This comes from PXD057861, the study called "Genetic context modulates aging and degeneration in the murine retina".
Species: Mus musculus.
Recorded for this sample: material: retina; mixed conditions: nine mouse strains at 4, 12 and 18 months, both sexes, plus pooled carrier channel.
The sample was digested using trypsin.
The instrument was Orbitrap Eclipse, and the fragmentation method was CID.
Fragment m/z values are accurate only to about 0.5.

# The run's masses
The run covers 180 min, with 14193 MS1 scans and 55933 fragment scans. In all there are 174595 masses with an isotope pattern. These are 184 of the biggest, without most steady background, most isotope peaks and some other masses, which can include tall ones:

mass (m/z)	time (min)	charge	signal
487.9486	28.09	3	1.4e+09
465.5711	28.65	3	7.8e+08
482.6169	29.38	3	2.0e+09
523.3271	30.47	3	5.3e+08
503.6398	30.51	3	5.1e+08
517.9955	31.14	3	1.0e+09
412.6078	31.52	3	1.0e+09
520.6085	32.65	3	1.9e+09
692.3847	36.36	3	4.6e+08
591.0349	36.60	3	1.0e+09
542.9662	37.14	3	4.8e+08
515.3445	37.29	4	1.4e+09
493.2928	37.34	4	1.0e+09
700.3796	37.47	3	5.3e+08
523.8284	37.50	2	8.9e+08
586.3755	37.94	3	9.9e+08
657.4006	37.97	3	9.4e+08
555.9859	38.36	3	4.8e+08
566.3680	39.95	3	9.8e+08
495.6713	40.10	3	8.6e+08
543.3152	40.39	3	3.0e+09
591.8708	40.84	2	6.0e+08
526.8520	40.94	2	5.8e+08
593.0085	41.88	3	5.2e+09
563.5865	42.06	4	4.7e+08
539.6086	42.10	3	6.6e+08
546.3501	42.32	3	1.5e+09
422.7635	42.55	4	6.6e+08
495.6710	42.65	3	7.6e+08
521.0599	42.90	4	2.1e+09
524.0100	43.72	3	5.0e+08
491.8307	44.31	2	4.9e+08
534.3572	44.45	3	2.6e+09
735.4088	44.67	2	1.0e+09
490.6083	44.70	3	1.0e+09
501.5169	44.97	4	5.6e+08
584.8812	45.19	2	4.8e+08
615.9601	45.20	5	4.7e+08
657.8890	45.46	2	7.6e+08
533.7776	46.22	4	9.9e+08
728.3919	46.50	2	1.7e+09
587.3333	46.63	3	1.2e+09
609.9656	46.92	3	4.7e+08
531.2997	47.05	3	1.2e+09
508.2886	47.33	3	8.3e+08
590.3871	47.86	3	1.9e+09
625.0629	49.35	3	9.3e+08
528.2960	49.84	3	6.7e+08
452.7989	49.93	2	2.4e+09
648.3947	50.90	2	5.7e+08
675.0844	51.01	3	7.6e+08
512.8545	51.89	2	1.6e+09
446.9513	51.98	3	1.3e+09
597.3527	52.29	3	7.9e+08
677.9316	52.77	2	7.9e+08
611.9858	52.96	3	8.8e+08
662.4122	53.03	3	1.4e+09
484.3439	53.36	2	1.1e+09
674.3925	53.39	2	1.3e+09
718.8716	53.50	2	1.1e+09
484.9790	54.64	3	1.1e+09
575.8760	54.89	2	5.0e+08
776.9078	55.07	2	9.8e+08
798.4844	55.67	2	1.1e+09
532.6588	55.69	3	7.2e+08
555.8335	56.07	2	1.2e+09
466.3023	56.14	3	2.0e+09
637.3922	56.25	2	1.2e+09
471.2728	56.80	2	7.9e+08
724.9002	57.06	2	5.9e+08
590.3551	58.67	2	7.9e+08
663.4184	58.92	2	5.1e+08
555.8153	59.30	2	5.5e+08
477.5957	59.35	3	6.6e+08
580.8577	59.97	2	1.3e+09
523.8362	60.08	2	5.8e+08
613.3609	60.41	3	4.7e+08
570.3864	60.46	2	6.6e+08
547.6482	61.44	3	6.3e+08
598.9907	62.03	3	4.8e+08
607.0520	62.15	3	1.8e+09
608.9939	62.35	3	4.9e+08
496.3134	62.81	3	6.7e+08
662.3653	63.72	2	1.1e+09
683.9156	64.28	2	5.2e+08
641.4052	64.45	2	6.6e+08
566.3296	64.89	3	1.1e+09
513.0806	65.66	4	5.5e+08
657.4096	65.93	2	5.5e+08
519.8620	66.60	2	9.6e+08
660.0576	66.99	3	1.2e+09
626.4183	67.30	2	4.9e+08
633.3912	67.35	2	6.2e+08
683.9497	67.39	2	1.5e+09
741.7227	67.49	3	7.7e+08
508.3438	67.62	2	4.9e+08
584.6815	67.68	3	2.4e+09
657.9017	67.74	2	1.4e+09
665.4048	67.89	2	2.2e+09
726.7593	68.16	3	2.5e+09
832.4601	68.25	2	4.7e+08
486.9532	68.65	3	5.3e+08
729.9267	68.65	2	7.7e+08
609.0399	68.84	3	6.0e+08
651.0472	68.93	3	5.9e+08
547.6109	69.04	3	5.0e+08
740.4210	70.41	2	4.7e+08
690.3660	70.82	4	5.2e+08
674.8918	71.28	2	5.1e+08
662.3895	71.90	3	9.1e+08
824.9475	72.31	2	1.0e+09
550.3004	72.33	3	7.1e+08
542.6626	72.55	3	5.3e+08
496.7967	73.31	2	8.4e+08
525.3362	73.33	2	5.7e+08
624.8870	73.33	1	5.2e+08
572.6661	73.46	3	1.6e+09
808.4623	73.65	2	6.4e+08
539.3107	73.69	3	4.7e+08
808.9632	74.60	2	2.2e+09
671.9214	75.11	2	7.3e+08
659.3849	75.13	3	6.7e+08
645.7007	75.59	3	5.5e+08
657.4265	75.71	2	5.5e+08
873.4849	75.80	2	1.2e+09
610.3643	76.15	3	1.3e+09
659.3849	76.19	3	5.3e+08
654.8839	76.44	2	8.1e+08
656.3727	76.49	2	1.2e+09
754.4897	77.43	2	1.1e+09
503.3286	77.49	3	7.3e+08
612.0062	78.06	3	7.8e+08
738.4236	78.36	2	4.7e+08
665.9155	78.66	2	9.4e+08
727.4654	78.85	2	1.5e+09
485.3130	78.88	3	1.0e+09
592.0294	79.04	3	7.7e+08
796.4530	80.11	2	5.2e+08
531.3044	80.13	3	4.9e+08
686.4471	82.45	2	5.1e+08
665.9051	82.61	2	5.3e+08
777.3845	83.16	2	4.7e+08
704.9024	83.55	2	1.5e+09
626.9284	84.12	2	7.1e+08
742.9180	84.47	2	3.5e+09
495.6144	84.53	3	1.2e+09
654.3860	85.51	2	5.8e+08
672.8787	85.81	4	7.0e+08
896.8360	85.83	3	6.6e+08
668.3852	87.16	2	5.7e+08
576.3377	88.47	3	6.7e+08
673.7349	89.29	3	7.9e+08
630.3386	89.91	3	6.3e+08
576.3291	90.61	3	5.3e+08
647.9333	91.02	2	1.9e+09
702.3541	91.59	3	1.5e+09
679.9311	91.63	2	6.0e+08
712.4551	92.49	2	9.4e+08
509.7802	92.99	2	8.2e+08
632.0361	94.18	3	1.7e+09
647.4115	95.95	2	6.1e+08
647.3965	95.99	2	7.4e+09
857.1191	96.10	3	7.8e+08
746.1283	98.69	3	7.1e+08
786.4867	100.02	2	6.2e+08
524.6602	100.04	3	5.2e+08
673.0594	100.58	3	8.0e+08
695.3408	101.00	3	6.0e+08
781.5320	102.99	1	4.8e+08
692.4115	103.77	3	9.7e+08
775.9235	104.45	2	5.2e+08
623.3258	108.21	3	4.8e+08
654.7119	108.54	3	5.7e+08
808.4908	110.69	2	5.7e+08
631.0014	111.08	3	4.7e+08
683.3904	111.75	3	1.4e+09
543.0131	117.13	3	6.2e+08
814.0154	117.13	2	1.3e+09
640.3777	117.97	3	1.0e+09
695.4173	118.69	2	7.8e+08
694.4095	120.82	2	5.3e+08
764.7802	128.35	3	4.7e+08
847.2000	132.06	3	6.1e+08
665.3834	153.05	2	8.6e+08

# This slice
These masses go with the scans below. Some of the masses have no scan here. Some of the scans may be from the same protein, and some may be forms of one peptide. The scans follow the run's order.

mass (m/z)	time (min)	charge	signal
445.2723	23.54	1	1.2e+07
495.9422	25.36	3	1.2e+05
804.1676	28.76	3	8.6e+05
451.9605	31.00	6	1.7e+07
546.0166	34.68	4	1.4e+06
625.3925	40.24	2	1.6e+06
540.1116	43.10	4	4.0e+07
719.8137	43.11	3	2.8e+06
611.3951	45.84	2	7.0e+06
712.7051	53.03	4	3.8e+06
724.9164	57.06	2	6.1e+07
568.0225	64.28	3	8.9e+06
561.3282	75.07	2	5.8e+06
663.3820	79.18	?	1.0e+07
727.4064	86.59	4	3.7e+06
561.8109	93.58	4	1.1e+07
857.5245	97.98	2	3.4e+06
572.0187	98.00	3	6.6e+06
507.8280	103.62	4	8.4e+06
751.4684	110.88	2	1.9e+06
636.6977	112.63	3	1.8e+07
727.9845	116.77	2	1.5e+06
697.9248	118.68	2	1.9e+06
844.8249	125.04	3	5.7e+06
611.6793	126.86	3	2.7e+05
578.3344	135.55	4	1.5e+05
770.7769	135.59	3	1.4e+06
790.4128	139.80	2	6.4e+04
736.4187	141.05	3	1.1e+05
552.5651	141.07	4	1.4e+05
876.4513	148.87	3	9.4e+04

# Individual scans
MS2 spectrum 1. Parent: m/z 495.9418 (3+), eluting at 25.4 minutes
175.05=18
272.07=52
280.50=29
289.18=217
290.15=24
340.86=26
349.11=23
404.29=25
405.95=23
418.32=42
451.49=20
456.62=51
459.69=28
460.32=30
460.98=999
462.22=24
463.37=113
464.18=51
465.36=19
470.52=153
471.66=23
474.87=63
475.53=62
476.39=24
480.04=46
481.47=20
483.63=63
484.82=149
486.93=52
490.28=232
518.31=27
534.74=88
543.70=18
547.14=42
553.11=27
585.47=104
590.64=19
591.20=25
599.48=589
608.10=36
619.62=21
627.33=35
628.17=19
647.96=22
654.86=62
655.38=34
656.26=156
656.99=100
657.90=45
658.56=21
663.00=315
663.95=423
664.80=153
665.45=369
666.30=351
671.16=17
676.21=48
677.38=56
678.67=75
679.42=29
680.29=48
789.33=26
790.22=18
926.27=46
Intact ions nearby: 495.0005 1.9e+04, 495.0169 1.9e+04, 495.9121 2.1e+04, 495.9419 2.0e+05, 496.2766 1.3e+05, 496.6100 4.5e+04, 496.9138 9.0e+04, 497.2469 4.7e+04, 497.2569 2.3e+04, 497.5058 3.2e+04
Suggested sequence: [TMTpro]-VRHLEEENR (confidence 0.99)
Labelled peaks:
289.18	y2
404.29	b1
405.95	b4^2+
418.32	y3
470.52	b5^2+
490.28	parent-18^3+
534.74	b6^2+
547.14	y4
599.48	b7^2+
656.26	b8^2+
676.21	y5
679.42	b3-18
789.33	y6

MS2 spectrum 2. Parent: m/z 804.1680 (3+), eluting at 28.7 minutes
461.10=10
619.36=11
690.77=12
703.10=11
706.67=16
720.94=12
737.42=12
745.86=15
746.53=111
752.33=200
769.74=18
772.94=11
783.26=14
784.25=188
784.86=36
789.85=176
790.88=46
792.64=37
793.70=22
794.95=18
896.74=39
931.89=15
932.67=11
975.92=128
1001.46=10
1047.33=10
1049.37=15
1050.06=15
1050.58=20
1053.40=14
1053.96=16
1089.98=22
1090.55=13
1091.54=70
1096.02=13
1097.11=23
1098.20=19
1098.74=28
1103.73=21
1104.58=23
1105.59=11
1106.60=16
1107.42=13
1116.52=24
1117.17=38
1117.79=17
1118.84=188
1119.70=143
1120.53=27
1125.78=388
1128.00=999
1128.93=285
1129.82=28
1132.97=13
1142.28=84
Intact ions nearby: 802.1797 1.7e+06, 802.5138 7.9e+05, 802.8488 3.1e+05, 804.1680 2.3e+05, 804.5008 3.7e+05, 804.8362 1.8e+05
Suggested sequence: no confident match

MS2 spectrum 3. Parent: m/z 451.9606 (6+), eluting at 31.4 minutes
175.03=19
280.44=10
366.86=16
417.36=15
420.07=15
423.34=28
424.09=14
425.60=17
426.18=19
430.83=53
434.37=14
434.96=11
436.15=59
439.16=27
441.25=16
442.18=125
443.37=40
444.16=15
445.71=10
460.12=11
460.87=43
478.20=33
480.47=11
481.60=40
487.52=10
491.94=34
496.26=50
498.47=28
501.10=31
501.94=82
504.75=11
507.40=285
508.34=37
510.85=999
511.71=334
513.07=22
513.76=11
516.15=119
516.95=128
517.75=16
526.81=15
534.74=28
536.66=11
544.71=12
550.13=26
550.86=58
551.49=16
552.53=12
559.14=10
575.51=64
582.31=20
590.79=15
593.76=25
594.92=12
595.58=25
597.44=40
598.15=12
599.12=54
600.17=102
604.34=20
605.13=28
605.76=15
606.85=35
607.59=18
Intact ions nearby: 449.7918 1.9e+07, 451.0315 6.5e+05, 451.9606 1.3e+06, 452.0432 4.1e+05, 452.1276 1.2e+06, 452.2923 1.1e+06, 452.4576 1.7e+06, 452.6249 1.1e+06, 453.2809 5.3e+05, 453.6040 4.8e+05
Suggested sequence: no reliable match

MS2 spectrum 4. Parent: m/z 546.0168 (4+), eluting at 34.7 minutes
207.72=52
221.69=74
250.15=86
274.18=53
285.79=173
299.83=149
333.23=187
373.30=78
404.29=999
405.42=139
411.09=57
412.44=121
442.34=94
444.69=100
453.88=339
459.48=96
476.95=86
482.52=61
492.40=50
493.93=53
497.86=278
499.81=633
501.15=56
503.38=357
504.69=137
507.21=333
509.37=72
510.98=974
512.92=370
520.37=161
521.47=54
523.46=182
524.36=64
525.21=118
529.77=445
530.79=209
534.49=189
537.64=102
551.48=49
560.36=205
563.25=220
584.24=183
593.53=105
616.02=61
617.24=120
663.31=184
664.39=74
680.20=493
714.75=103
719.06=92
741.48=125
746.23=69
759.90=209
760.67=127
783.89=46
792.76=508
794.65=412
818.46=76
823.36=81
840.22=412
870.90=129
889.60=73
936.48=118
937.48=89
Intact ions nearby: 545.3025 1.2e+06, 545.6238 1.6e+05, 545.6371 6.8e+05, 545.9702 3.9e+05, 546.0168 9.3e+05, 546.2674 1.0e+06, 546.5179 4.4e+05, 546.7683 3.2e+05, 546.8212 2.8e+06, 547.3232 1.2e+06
Suggested sequence: [TMTpro]-HGVFYHQGQC[Carbamidomethyl]C[Carbamidomethyl]VAASR (confidence 0.99)
Labelled peaks:
221.69	b1^2+
250.15	b2^2+
299.83	b3^2+
333.23	y3
373.30	b4^2+
404.29	y4
405.42	y4 isotope
412.44	y7^2+
442.34	b1
453.88	b9^3+
503.38	y5
504.69	y9^2+
507.21	b10^3+
523.46	b6^2+
593.53	b12^3+
616.02	b8^2+
617.24	b13^3+
663.31	y6
664.39	y6 isotope
680.20	b9^2+
719.06	y12^2+
759.90	b10^2+
792.76	y13^2+
823.36	y7
840.22	b11^2+
889.60	b12^2+

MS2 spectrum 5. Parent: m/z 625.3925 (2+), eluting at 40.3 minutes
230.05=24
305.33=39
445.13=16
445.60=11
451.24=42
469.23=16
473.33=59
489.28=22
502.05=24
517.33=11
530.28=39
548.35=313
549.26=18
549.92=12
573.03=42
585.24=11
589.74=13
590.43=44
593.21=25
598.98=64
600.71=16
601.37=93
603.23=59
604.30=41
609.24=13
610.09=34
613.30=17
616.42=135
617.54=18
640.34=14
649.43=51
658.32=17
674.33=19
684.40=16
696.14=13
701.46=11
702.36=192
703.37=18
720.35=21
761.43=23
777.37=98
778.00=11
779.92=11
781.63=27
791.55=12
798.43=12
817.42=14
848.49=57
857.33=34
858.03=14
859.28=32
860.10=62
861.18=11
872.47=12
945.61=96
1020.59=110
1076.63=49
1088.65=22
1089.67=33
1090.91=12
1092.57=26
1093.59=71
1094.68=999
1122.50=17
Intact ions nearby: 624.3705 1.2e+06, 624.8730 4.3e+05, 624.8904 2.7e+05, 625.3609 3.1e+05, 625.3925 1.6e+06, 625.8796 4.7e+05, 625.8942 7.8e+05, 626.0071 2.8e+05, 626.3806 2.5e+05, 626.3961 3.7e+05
Suggested sequence: [TMTpro]-PAGATPK[TMTpro] (confidence 0.99)
Labelled peaks:
451.24	y1
473.33	b2
530.28	b3
548.35	y2
549.26	y2 isotope
601.37	b4
616.42	parent-18^2+
649.43	y3
702.36	b5
720.35	y4
777.37	y5
848.49	y6

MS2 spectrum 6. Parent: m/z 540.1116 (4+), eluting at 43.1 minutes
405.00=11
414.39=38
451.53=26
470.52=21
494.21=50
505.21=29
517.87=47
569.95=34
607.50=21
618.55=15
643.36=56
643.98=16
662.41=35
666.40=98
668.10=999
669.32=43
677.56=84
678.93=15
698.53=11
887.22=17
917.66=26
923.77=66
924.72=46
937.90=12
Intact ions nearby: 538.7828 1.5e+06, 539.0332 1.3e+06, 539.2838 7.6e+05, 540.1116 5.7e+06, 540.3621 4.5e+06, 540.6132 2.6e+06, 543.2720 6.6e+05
Suggested sequence: [TMTpro]-AK[TMTpro]K[TMTpro]PAAAGVK[TMTpro] (confidence 0.90)
Labelled peaks:
451.53	y1
607.50	y3
917.66	y7

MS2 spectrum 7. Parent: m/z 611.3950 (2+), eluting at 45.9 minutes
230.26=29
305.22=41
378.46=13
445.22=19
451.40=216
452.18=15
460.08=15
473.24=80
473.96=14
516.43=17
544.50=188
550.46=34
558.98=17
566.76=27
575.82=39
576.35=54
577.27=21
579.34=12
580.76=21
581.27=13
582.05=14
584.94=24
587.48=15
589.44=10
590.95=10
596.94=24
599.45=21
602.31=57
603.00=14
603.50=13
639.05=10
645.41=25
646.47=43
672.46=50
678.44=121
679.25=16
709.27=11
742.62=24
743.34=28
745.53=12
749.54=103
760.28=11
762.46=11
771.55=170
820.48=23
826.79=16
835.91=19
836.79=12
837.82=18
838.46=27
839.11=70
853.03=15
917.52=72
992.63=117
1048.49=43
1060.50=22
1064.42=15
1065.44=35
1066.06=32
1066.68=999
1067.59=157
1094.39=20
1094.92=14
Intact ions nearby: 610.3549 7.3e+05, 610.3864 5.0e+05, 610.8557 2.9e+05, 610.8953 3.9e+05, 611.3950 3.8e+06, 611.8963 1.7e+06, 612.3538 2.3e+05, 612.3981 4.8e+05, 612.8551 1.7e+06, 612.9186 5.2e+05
Suggested sequence: [TMTpro]-PAAAGVK[TMTpro] (confidence 0.95)
Labelled peaks:
451.40	y1
473.24	b2
544.50	b3
550.46	y2
672.46	b5
678.44	y4
679.25	y4 isotope
749.54	y5
771.55	b6
820.48	y6

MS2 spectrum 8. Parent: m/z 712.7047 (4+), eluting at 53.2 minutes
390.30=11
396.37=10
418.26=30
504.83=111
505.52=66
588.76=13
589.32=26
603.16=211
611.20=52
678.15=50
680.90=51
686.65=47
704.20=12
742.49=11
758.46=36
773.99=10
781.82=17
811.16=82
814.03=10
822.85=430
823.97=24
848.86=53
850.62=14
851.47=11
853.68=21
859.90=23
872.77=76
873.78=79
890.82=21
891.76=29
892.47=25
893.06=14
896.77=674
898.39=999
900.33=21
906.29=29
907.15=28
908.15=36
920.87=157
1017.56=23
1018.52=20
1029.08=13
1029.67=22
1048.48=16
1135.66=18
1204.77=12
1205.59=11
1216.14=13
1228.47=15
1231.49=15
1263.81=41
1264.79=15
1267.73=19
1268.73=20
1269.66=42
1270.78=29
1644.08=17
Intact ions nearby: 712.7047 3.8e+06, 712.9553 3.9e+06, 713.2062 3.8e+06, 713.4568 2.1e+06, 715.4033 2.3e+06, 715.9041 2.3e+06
Suggested sequence: [TMTpro]-LSAK[TMTpro]PVPPK[TMTpro]PESK[TMTpro]PR (confidence 0.99)
Labelled peaks:
418.26	b1
504.83	b4^2+
505.52	b2
603.16	b6^2+
758.46	y12^3+
811.16	y14^3+
822.85	y9^2+
920.87	y11^2+
1017.56	y6
1644.08	y9

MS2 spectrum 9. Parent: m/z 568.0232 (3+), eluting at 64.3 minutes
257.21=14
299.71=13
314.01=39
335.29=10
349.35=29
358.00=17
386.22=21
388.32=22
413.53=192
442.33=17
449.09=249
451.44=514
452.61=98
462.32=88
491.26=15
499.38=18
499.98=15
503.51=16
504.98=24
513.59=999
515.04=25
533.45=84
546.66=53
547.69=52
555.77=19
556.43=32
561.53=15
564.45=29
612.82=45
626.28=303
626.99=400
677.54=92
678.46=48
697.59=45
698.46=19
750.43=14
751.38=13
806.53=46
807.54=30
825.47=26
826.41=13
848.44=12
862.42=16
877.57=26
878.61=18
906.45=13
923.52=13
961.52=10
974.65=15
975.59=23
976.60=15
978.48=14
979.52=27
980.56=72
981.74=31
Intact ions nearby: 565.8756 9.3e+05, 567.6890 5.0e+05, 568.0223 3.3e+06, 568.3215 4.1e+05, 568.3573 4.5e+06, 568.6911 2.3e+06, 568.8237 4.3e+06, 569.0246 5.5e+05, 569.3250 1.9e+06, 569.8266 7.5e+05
Suggested sequence: [TMTpro]-HALAQAELLK[TMTpro] (confidence 0.99)
Labelled peaks:
314.01	b3^2+
349.35	b4^2+
413.53	b5^2+
449.09	b6^2+
451.44	y1
452.61	y1 isotope
513.59	b7^2+
564.45	y2
626.28	b9^2+ or b3
677.54	y3
678.46	y3 isotope
697.59	b4
698.46	b4 isotope
806.53	y4
825.47	b5
826.41	b5 isotope
877.57	y5
878.61	y5 isotope

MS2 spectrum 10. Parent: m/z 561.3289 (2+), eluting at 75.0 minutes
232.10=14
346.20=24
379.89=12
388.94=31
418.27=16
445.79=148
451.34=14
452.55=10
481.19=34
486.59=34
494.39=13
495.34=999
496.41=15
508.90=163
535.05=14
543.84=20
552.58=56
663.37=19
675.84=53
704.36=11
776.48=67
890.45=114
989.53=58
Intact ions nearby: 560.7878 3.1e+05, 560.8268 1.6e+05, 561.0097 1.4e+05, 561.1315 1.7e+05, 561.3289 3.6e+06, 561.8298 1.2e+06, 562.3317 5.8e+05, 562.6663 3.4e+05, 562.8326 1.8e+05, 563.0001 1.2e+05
Suggested sequence: [TMTpro]-IGTSINVN (confidence 0.90)
Labelled peaks:
232.10	y2
346.20	y3
418.27	b1
663.37	b4
776.48	b5
890.45	b6
989.53	b7

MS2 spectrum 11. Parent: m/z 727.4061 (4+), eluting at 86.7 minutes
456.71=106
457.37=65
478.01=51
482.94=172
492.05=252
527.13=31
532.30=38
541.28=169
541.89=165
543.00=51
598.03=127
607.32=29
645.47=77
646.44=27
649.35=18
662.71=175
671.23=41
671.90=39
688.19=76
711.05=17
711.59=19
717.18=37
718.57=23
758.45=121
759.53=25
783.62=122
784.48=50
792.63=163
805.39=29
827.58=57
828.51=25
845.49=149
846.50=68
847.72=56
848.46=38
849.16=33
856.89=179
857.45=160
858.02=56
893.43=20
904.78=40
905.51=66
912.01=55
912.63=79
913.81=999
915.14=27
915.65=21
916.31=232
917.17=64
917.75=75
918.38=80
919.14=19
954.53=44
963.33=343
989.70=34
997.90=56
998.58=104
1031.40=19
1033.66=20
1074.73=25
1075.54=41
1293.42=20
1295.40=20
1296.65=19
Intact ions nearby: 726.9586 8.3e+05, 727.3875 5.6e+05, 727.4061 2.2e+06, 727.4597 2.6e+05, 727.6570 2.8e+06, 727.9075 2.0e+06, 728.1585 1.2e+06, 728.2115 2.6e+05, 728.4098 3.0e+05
Suggested sequence: [TMTpro]-AVGLISHVLEQNQEGDAAYRK[TMTpro] (confidence 0.99)
Labelled peaks:
456.71	y5^2+
482.94	b7-18^2+
492.05	b7^2+
532.30	b3
541.28	b8^2+
598.03	b9^2+
645.47	b4
646.44	b4 isotope
662.71	b10^2+
758.45	b5
759.53	b5 isotope
783.62	b12^2+ or y11-18^2+
792.63	y11^2+ or y18^3+
827.58	b6-18
828.51	b6-18 isotope
845.49	b6
846.50	b6 isotope
856.89	y12^2+
912.01	b14^2+
912.63	y5
913.81	y13^2+
963.33	y14^2+

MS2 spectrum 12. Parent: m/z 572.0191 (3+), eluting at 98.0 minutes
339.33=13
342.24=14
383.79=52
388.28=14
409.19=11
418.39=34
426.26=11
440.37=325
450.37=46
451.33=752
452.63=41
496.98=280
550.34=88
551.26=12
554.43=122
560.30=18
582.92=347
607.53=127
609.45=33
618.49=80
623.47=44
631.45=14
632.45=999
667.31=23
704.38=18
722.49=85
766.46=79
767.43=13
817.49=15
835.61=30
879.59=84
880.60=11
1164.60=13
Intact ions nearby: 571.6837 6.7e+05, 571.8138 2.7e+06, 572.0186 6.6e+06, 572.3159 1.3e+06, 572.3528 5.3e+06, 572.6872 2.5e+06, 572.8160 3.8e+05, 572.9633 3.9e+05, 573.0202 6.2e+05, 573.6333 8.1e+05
Suggested sequence: [TMTpro]-AYQVILDGVK[TMTpro] (confidence 0.99)
Labelled peaks:
383.79	b4^2+
418.39	y5^2+
440.37	b5^2+
451.33	y1
496.98	b6^2+
550.34	y2
551.26	y2 isotope
554.43	b7^2+
582.92	b8^2+
607.53	y3
623.47	b9-18^2+
632.45	b9^2+
667.31	b3
722.49	y4
766.46	b4
767.43	b4 isotope
835.61	y5
879.59	b5
880.60	b5 isotope

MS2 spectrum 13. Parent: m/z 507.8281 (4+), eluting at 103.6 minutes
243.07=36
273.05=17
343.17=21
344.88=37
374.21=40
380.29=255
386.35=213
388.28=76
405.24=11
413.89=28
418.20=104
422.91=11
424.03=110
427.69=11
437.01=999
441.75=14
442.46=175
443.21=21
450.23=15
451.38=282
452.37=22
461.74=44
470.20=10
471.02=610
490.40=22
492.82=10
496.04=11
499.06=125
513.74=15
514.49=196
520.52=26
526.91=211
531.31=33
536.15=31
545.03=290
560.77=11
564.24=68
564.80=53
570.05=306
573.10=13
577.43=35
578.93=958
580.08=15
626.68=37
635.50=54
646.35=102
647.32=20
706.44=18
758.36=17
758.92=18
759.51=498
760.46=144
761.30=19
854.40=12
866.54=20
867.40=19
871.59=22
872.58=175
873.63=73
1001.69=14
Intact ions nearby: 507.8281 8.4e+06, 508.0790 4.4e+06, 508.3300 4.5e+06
Suggested sequence: [TMTpro]-ILDLIESGK[TMTpro]K[TMTpro] (confidence 0.99)
Labelled peaks:
380.29	b4^2+ or y5-18^3+
386.35	y5^3+
418.20	b1
424.03	y6^3+
437.01	b5^2+
442.46	y2^2+
451.38	y1
452.37	y1 isotope
471.02	y3^2+
514.49	y4^2+
531.31	b2
545.03	b7^2+
570.05	y5-18^2+
578.93	y5^2+
635.50	y6^2+
646.35	b3
647.32	b3 isotope
759.51	b4
760.46	b4 isotope
866.54	y2-17
872.58	b5
873.63	b5 isotope

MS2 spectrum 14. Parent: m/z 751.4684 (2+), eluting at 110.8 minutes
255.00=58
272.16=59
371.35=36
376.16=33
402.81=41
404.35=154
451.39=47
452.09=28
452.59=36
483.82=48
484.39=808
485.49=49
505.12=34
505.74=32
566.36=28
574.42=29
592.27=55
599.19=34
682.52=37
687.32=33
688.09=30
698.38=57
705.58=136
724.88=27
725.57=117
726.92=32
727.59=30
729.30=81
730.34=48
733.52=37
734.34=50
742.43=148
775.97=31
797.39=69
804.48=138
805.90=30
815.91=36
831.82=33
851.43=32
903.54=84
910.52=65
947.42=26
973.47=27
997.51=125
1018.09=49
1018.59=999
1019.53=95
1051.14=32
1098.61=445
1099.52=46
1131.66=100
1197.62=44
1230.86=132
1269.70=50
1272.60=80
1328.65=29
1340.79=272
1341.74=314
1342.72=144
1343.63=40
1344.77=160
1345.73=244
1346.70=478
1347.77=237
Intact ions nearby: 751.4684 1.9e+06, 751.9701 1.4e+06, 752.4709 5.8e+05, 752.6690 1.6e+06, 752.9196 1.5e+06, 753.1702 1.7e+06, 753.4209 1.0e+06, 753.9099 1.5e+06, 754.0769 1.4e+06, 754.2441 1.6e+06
Suggested sequence: [TMTpro]-VTSLVVDIVPR (confidence 0.99)
Labelled peaks:
272.16	y2
371.35	y3
376.16	a1
404.35	b1
484.39	y4
485.49	y4 isotope
574.42	b3-18
592.27	b3
687.32	b4-18
698.38	y6
705.58	b4
742.43	parent-18^2+
797.39	y7
804.48	b5
903.54	b6
910.52	y8
997.51	y9
1018.59	b7
1019.53	b7 isotope
1098.61	y10
1099.52	y10 isotope
1131.66	b8
1230.86	b9

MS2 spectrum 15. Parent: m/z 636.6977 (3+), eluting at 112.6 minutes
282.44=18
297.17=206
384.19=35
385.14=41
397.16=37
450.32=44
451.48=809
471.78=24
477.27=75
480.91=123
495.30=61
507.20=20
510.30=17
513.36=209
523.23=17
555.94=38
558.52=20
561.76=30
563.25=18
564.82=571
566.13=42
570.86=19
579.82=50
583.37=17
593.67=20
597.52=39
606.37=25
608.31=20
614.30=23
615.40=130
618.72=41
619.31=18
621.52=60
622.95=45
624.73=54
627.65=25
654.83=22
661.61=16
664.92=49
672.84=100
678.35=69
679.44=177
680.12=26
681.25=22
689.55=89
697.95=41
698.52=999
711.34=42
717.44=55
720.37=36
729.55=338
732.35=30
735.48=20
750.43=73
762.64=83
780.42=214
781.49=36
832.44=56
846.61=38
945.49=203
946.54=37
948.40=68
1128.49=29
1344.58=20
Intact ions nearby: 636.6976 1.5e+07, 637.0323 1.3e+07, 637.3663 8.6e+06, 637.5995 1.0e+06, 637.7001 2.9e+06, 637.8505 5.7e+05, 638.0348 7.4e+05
Suggested sequence: [Acetyl]-SSPAQPAVPAPLADLK[TMTpro] (confidence 0.99)
Labelled peaks:
385.14	b4
451.48	y1
480.91	y6^2+
495.30	b5-18
513.36	b5
564.82	y8^2+
579.82	b12^2+
615.40	b13^2+
672.84	b14^2+
679.44	y3
689.55	y11-18^2+
698.52	y11^2+
729.55	b15^2+
750.43	y4
762.64	y12^2+
780.42	b8
781.49	b8 isotope
948.40	b10
1344.58	b14

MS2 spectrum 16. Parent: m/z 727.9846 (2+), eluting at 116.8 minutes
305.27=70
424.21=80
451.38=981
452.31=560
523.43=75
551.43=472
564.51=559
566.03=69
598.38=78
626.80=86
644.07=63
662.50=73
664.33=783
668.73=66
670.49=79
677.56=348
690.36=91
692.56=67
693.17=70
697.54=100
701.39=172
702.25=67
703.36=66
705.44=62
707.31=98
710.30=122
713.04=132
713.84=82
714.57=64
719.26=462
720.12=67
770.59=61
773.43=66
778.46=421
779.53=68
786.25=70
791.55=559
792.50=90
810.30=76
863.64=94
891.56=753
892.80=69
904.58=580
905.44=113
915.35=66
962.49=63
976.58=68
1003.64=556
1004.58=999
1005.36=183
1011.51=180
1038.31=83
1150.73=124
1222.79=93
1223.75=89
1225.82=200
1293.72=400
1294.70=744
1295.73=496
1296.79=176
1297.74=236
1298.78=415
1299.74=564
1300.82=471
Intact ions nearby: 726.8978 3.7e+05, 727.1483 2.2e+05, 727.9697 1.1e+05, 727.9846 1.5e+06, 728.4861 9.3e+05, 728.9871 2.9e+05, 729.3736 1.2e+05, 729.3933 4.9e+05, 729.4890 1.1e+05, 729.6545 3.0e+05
Suggested sequence: [TMTpro]-FVLNLIK[TMTpro] (confidence 0.99)
Labelled peaks:
424.21	a1
451.38	y1
523.43	a2
551.43	b2
564.51	y2
664.33	b3
677.56	y3
719.26	parent-18^2+
773.43	y4-18
778.46	b4
779.53	b4 isotope
791.55	y4
792.50	y4 isotope
863.64	a5
891.56	b5
904.58	y5
905.44	y5 isotope
976.58	a6
1003.64	y6
1004.58	b6

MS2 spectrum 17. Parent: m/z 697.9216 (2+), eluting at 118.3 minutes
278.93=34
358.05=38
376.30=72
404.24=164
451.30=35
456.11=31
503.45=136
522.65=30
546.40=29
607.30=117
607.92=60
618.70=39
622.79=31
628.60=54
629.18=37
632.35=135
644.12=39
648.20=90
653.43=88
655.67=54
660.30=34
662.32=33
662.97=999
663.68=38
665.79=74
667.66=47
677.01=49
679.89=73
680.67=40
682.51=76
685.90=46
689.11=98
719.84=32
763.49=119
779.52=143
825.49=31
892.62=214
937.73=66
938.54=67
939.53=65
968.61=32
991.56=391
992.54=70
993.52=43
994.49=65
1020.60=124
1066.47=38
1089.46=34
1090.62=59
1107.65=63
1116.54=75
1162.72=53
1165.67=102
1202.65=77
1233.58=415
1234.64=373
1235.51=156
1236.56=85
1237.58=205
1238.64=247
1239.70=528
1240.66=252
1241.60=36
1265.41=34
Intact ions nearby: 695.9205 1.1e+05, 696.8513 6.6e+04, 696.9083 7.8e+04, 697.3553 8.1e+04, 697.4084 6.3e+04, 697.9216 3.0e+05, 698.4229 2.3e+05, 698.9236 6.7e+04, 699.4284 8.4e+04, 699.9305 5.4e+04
Suggested sequence: [TMTpro]-VVEFLQSLR (confidence 0.99)
Labelled peaks:
376.30	a1
404.24	b1
503.45	b2 or y4
632.35	b3
689.11	parent-18^2+
763.49	y6
779.52	b4
892.62	y7 or b5
991.56	y8
992.54	y8 isotope
1020.60	b6
1090.62	b7-17
1107.65	b7
1202.65	b8-18

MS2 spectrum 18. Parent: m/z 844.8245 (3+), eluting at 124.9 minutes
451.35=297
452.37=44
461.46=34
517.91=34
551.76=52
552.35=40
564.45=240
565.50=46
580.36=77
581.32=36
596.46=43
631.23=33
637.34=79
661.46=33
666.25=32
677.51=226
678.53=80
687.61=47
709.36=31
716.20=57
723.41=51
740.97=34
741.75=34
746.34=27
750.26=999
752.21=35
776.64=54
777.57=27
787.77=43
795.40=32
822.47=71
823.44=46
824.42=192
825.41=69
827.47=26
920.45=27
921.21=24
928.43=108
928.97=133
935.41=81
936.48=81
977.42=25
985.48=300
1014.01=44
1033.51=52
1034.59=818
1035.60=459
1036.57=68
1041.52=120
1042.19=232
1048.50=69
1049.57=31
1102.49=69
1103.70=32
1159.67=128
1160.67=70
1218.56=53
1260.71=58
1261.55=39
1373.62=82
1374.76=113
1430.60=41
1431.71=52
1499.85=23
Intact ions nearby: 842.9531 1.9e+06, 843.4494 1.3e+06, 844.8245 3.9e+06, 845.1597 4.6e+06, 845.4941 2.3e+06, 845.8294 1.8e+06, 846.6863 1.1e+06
Suggested sequence: [TMTpro]-LENYPIPELGPNDVLLK[TMTpro] (confidence 0.99)
Labelled peaks:
451.35	y1
452.37	y1 isotope
564.45	y2
565.50	y2 isotope
580.36	y8^2+
661.46	b3
677.51	y3
678.53	y3 isotope
750.26	y11^2+
776.64	y4
777.57	y4 isotope
824.42	b4
825.41	b4 isotope
928.97	b14^2+
985.48	b15^2+
1034.59	b6
1035.60	b6 isotope
1041.52	b16^2+
1159.67	y8
1160.67	y8 isotope
1260.71	b8
1261.55	b8 isotope
1373.62	b9

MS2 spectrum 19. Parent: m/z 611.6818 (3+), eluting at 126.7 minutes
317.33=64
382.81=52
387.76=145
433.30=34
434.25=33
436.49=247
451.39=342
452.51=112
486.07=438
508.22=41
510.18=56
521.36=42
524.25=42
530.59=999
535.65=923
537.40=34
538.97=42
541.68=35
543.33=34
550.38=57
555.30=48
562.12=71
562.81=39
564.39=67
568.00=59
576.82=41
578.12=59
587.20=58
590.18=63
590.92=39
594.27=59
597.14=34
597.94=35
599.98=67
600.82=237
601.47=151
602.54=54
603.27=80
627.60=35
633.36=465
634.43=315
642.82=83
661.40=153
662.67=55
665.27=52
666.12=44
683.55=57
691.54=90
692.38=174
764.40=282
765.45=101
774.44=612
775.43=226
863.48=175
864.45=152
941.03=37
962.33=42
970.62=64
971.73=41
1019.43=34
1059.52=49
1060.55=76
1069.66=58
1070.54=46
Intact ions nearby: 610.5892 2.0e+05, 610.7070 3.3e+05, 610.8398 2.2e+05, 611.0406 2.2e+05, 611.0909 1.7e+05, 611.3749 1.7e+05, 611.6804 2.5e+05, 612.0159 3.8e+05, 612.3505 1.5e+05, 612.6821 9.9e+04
Suggested sequence: [TMTpro]-QLDLPVVMPVFDR (confidence 0.99)
Labelled peaks:
382.81	y6^2+
387.76	b4^2+
433.30	b1
436.49	b5^2+
486.07	b6^2+
530.59	y9^2+
535.65	b7^2+
600.82	b8^2+
633.36	y5
661.40	b3
692.38	y12-17^2+ or y12-18^2+
764.40	y6
765.45	y6 isotope
774.44	b4
775.43	b4 isotope
863.48	y7
970.62	b6
971.73	b6 isotope
1059.52	y9
1069.66	b7
1070.54	b7 isotope

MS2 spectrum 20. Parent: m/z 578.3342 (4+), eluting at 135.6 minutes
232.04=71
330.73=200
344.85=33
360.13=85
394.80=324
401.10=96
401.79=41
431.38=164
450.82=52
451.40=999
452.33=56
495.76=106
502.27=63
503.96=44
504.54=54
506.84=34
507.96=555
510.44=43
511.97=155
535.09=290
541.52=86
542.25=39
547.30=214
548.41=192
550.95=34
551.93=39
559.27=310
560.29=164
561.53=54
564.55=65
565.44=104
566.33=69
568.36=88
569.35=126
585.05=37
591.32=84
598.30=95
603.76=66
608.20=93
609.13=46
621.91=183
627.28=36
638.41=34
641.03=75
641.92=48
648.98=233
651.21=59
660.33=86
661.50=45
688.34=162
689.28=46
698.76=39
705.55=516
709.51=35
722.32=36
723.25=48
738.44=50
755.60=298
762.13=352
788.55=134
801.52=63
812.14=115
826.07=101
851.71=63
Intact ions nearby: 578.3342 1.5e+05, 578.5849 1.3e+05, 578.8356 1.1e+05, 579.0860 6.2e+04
Suggested sequence: [TMTpro]-GANIQLLDLPGIIEGAAQGR (confidence 0.99)
Labelled peaks:
232.04	y2
360.13	y3
394.80	b5^2+
431.38	y4
451.40	b6^2+
502.27	y5
507.96	b7^2+
535.09	y11^2+
542.25	y6-17
547.30	b3
559.27	y6
565.44	b8^2+
591.32	y12^2+
648.98	y13^2+
660.33	b4
688.34	y7
689.28	y7 isotope
705.55	y14^2+
755.60	b12^2+
762.13	y15^2+
788.55	b5
801.52	y8
812.14	b13^2+
826.07	y16^2+

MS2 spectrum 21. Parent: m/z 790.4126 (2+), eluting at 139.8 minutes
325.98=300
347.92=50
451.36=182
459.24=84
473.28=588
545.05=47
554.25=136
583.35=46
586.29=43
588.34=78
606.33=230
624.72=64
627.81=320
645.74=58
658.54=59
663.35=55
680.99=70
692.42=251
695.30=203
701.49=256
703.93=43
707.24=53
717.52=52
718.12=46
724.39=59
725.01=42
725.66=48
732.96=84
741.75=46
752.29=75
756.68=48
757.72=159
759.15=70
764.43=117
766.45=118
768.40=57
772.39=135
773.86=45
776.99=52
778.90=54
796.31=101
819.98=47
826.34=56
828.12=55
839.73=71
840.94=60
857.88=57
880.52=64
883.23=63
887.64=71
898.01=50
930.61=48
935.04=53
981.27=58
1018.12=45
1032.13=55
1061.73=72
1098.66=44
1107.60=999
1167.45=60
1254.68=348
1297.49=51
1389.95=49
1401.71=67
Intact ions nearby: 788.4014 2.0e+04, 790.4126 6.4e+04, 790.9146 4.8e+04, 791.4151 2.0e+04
Suggested sequence: [TMTpro]-YNLTPTIFFC[Carbamidomethyl] (confidence 0.99)
Labelled peaks:
325.98	y2
473.28	y3
554.25	a2
586.29	y4
695.30	b3
768.40	a4
796.31	b4
1107.60	b7
1254.68	b8
1401.71	b9

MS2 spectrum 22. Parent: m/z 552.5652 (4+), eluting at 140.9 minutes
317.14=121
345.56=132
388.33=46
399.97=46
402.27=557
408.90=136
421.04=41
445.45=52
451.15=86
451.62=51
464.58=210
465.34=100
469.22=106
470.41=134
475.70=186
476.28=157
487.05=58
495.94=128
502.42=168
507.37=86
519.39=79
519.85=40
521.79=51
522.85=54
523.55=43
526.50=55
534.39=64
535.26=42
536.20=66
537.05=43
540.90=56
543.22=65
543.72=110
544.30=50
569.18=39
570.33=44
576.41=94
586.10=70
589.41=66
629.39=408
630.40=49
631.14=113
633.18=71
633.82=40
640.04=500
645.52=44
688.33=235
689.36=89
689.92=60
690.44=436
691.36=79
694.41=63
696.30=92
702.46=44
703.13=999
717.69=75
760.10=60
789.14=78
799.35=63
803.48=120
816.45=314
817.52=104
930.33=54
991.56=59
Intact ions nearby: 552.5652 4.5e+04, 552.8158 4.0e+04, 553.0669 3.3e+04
Suggested sequence: [TMTpro]-GTLGGLFSQILQGEDIVR (confidence 0.99)
Labelled peaks:
402.27	b6^2+
408.90	y7^2+
502.42	y4
521.79	y9^2+
576.41	b3
629.39	y11^2+
640.04	b10^2+
688.33	y6
689.36	y6 isotope
690.44	b5
691.36	b5 isotope
696.30	b11^2+
703.13	y12^2+
803.48	b6
816.45	y7
817.52	y7 isotope

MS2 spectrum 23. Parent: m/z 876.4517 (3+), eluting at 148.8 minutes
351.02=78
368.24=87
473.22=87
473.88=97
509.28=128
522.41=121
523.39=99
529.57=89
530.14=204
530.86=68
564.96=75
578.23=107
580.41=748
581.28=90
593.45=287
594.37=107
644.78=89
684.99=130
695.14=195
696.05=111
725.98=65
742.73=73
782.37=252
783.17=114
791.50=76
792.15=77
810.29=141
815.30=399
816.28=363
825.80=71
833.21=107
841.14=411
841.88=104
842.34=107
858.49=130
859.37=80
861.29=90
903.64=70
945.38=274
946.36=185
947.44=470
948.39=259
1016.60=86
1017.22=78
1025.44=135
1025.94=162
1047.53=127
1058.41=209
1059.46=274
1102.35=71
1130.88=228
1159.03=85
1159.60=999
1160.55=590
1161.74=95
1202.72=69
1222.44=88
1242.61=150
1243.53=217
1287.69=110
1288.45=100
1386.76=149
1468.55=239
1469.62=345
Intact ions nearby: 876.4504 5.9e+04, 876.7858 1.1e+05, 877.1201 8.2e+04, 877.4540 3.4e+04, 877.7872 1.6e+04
Suggested sequence: [TMTpro]-NDTFYLTPEPVVAPNSPIWY (confidence 0.90)
Labelled peaks:
368.24	y2
578.23	y4
580.41	b7^2+
725.98	y13-18^2+
782.37	b4
783.17	b4 isotope
791.50	b11^2+
841.14	b12^2+
945.38	b5
946.36	b5 isotope
947.44	y8
948.39	y8 isotope
1016.60	b16-18^2+
1025.94	b16^2+
1058.41	b6
1130.88	b18^2+
1159.60	b7
1160.55	b7 isotope
1242.61	y11

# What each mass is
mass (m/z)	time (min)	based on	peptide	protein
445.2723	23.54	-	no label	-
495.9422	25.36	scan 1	[TMTpro]-VRHLEEENR	Auh
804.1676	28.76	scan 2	no label	-
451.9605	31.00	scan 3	no label	-
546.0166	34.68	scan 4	[TMTpro]-HGVFYHQGQC[Carbamidomethyl]C[Carbamidomethyl]VAASR	Aldh1a1
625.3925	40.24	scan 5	[TMTpro]-PAGATPK[TMTpro]	H1-5
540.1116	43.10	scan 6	[TMTpro]-AK[TMTpro]K[TMTpro]PAAAGVK[TMTpro]	H1-5
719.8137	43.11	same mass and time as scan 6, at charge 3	[TMTpro]-AK[TMTpro]K[TMTpro]PAAAGVK[TMTpro]	H1-5
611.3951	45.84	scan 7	[TMTpro]-PAAAGVK[TMTpro]	H1-5
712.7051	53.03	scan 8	[TMTpro]-LSAK[TMTpro]PVPPK[TMTpro]PESK[TMTpro]PR	Hmgn3
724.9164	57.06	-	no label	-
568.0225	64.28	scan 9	[TMTpro]-HALAQAELLK[TMTpro]	Scamp1
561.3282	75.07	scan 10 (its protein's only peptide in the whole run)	[TMTpro]-IGTSINVN	Predicted gene, 63526 (A0A9L6KDU2) (rests on one peptide)
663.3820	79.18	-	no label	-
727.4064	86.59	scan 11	[TMTpro]-AVGLISHVLEQNQEGDAAYRK[TMTpro]	Auh
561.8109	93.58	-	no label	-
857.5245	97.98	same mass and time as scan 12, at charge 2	[TMTpro]-AYQVILDGVK[TMTpro]	Api5
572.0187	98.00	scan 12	[TMTpro]-AYQVILDGVK[TMTpro]	Api5
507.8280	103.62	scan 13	[TMTpro]-ILDLIESGK[TMTpro]K[TMTpro]	Aldh1a1
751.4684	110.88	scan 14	[TMTpro]-VTSLVVDIVPR	Apeh
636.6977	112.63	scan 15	[Acetyl]-SSPAQPAVPAPLADLK[TMTpro]	Aldh1a1
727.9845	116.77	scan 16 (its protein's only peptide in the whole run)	[TMTpro]-FVLNLIK[TMTpro]	Brix1 (rests on one peptide)
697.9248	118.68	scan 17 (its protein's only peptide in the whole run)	[TMTpro]-VVEFLQSLR	Tinf2 (rests on one peptide)
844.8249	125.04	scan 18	[TMTpro]-LENYPIPELGPNDVLLK[TMTpro]	Sord
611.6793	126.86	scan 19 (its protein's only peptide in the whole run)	[TMTpro]-QLDLPVVMPVFDR	Pde8a (rests on one peptide)
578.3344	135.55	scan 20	[TMTpro]-GANIQLLDLPGIIEGAAQGR	Drg2
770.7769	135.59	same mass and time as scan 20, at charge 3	[TMTpro]-GANIQLLDLPGIIEGAAQGR	Drg2
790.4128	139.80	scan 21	[TMTpro]-YNLTPTIFFC[Carbamidomethyl]	Sord
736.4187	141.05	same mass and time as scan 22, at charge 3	[TMTpro]-GTLGGLFSQILQGEDIVR	Api5
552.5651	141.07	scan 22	[TMTpro]-GTLGGLFSQILQGEDIVR	Api5
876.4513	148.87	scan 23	[TMTpro]-NDTFYLTPEPVVAPNSPIWY	Qrich1

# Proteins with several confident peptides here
- Scans 1 and 11: 2 peptides of Methylglutaconyl-CoA hydratase, mitochondrial (Auh, Q9JLZ3). These scans cover residues 54-62 and 225-245 of its 314 residues.
- Scans 4, 13 and 15: 3 peptides of Aldehyde dehydrogenase 1A1 (Aldh1a1, P24549). These scans cover residues 2-17, 293-308 and 354-363 of its 501 residues.
- Scans 5, 6 and 7: 3 peptides of Histone H1.5 (H1-5, P43276). These scans cover residues 131-137 and 156-165 of its 223 residues.
- Scans 12 and 22: 2 peptides of Apoptosis inhibitor 5 (Api5, O35841). These scans cover residues 27-36 and 131-148 of its 504 residues.
- Scans 18 and 21: 2 peptides of Sorbitol dehydrogenase (Sord, Q64442). These scans cover residues 22-38 and 111-120 of its 357 residues.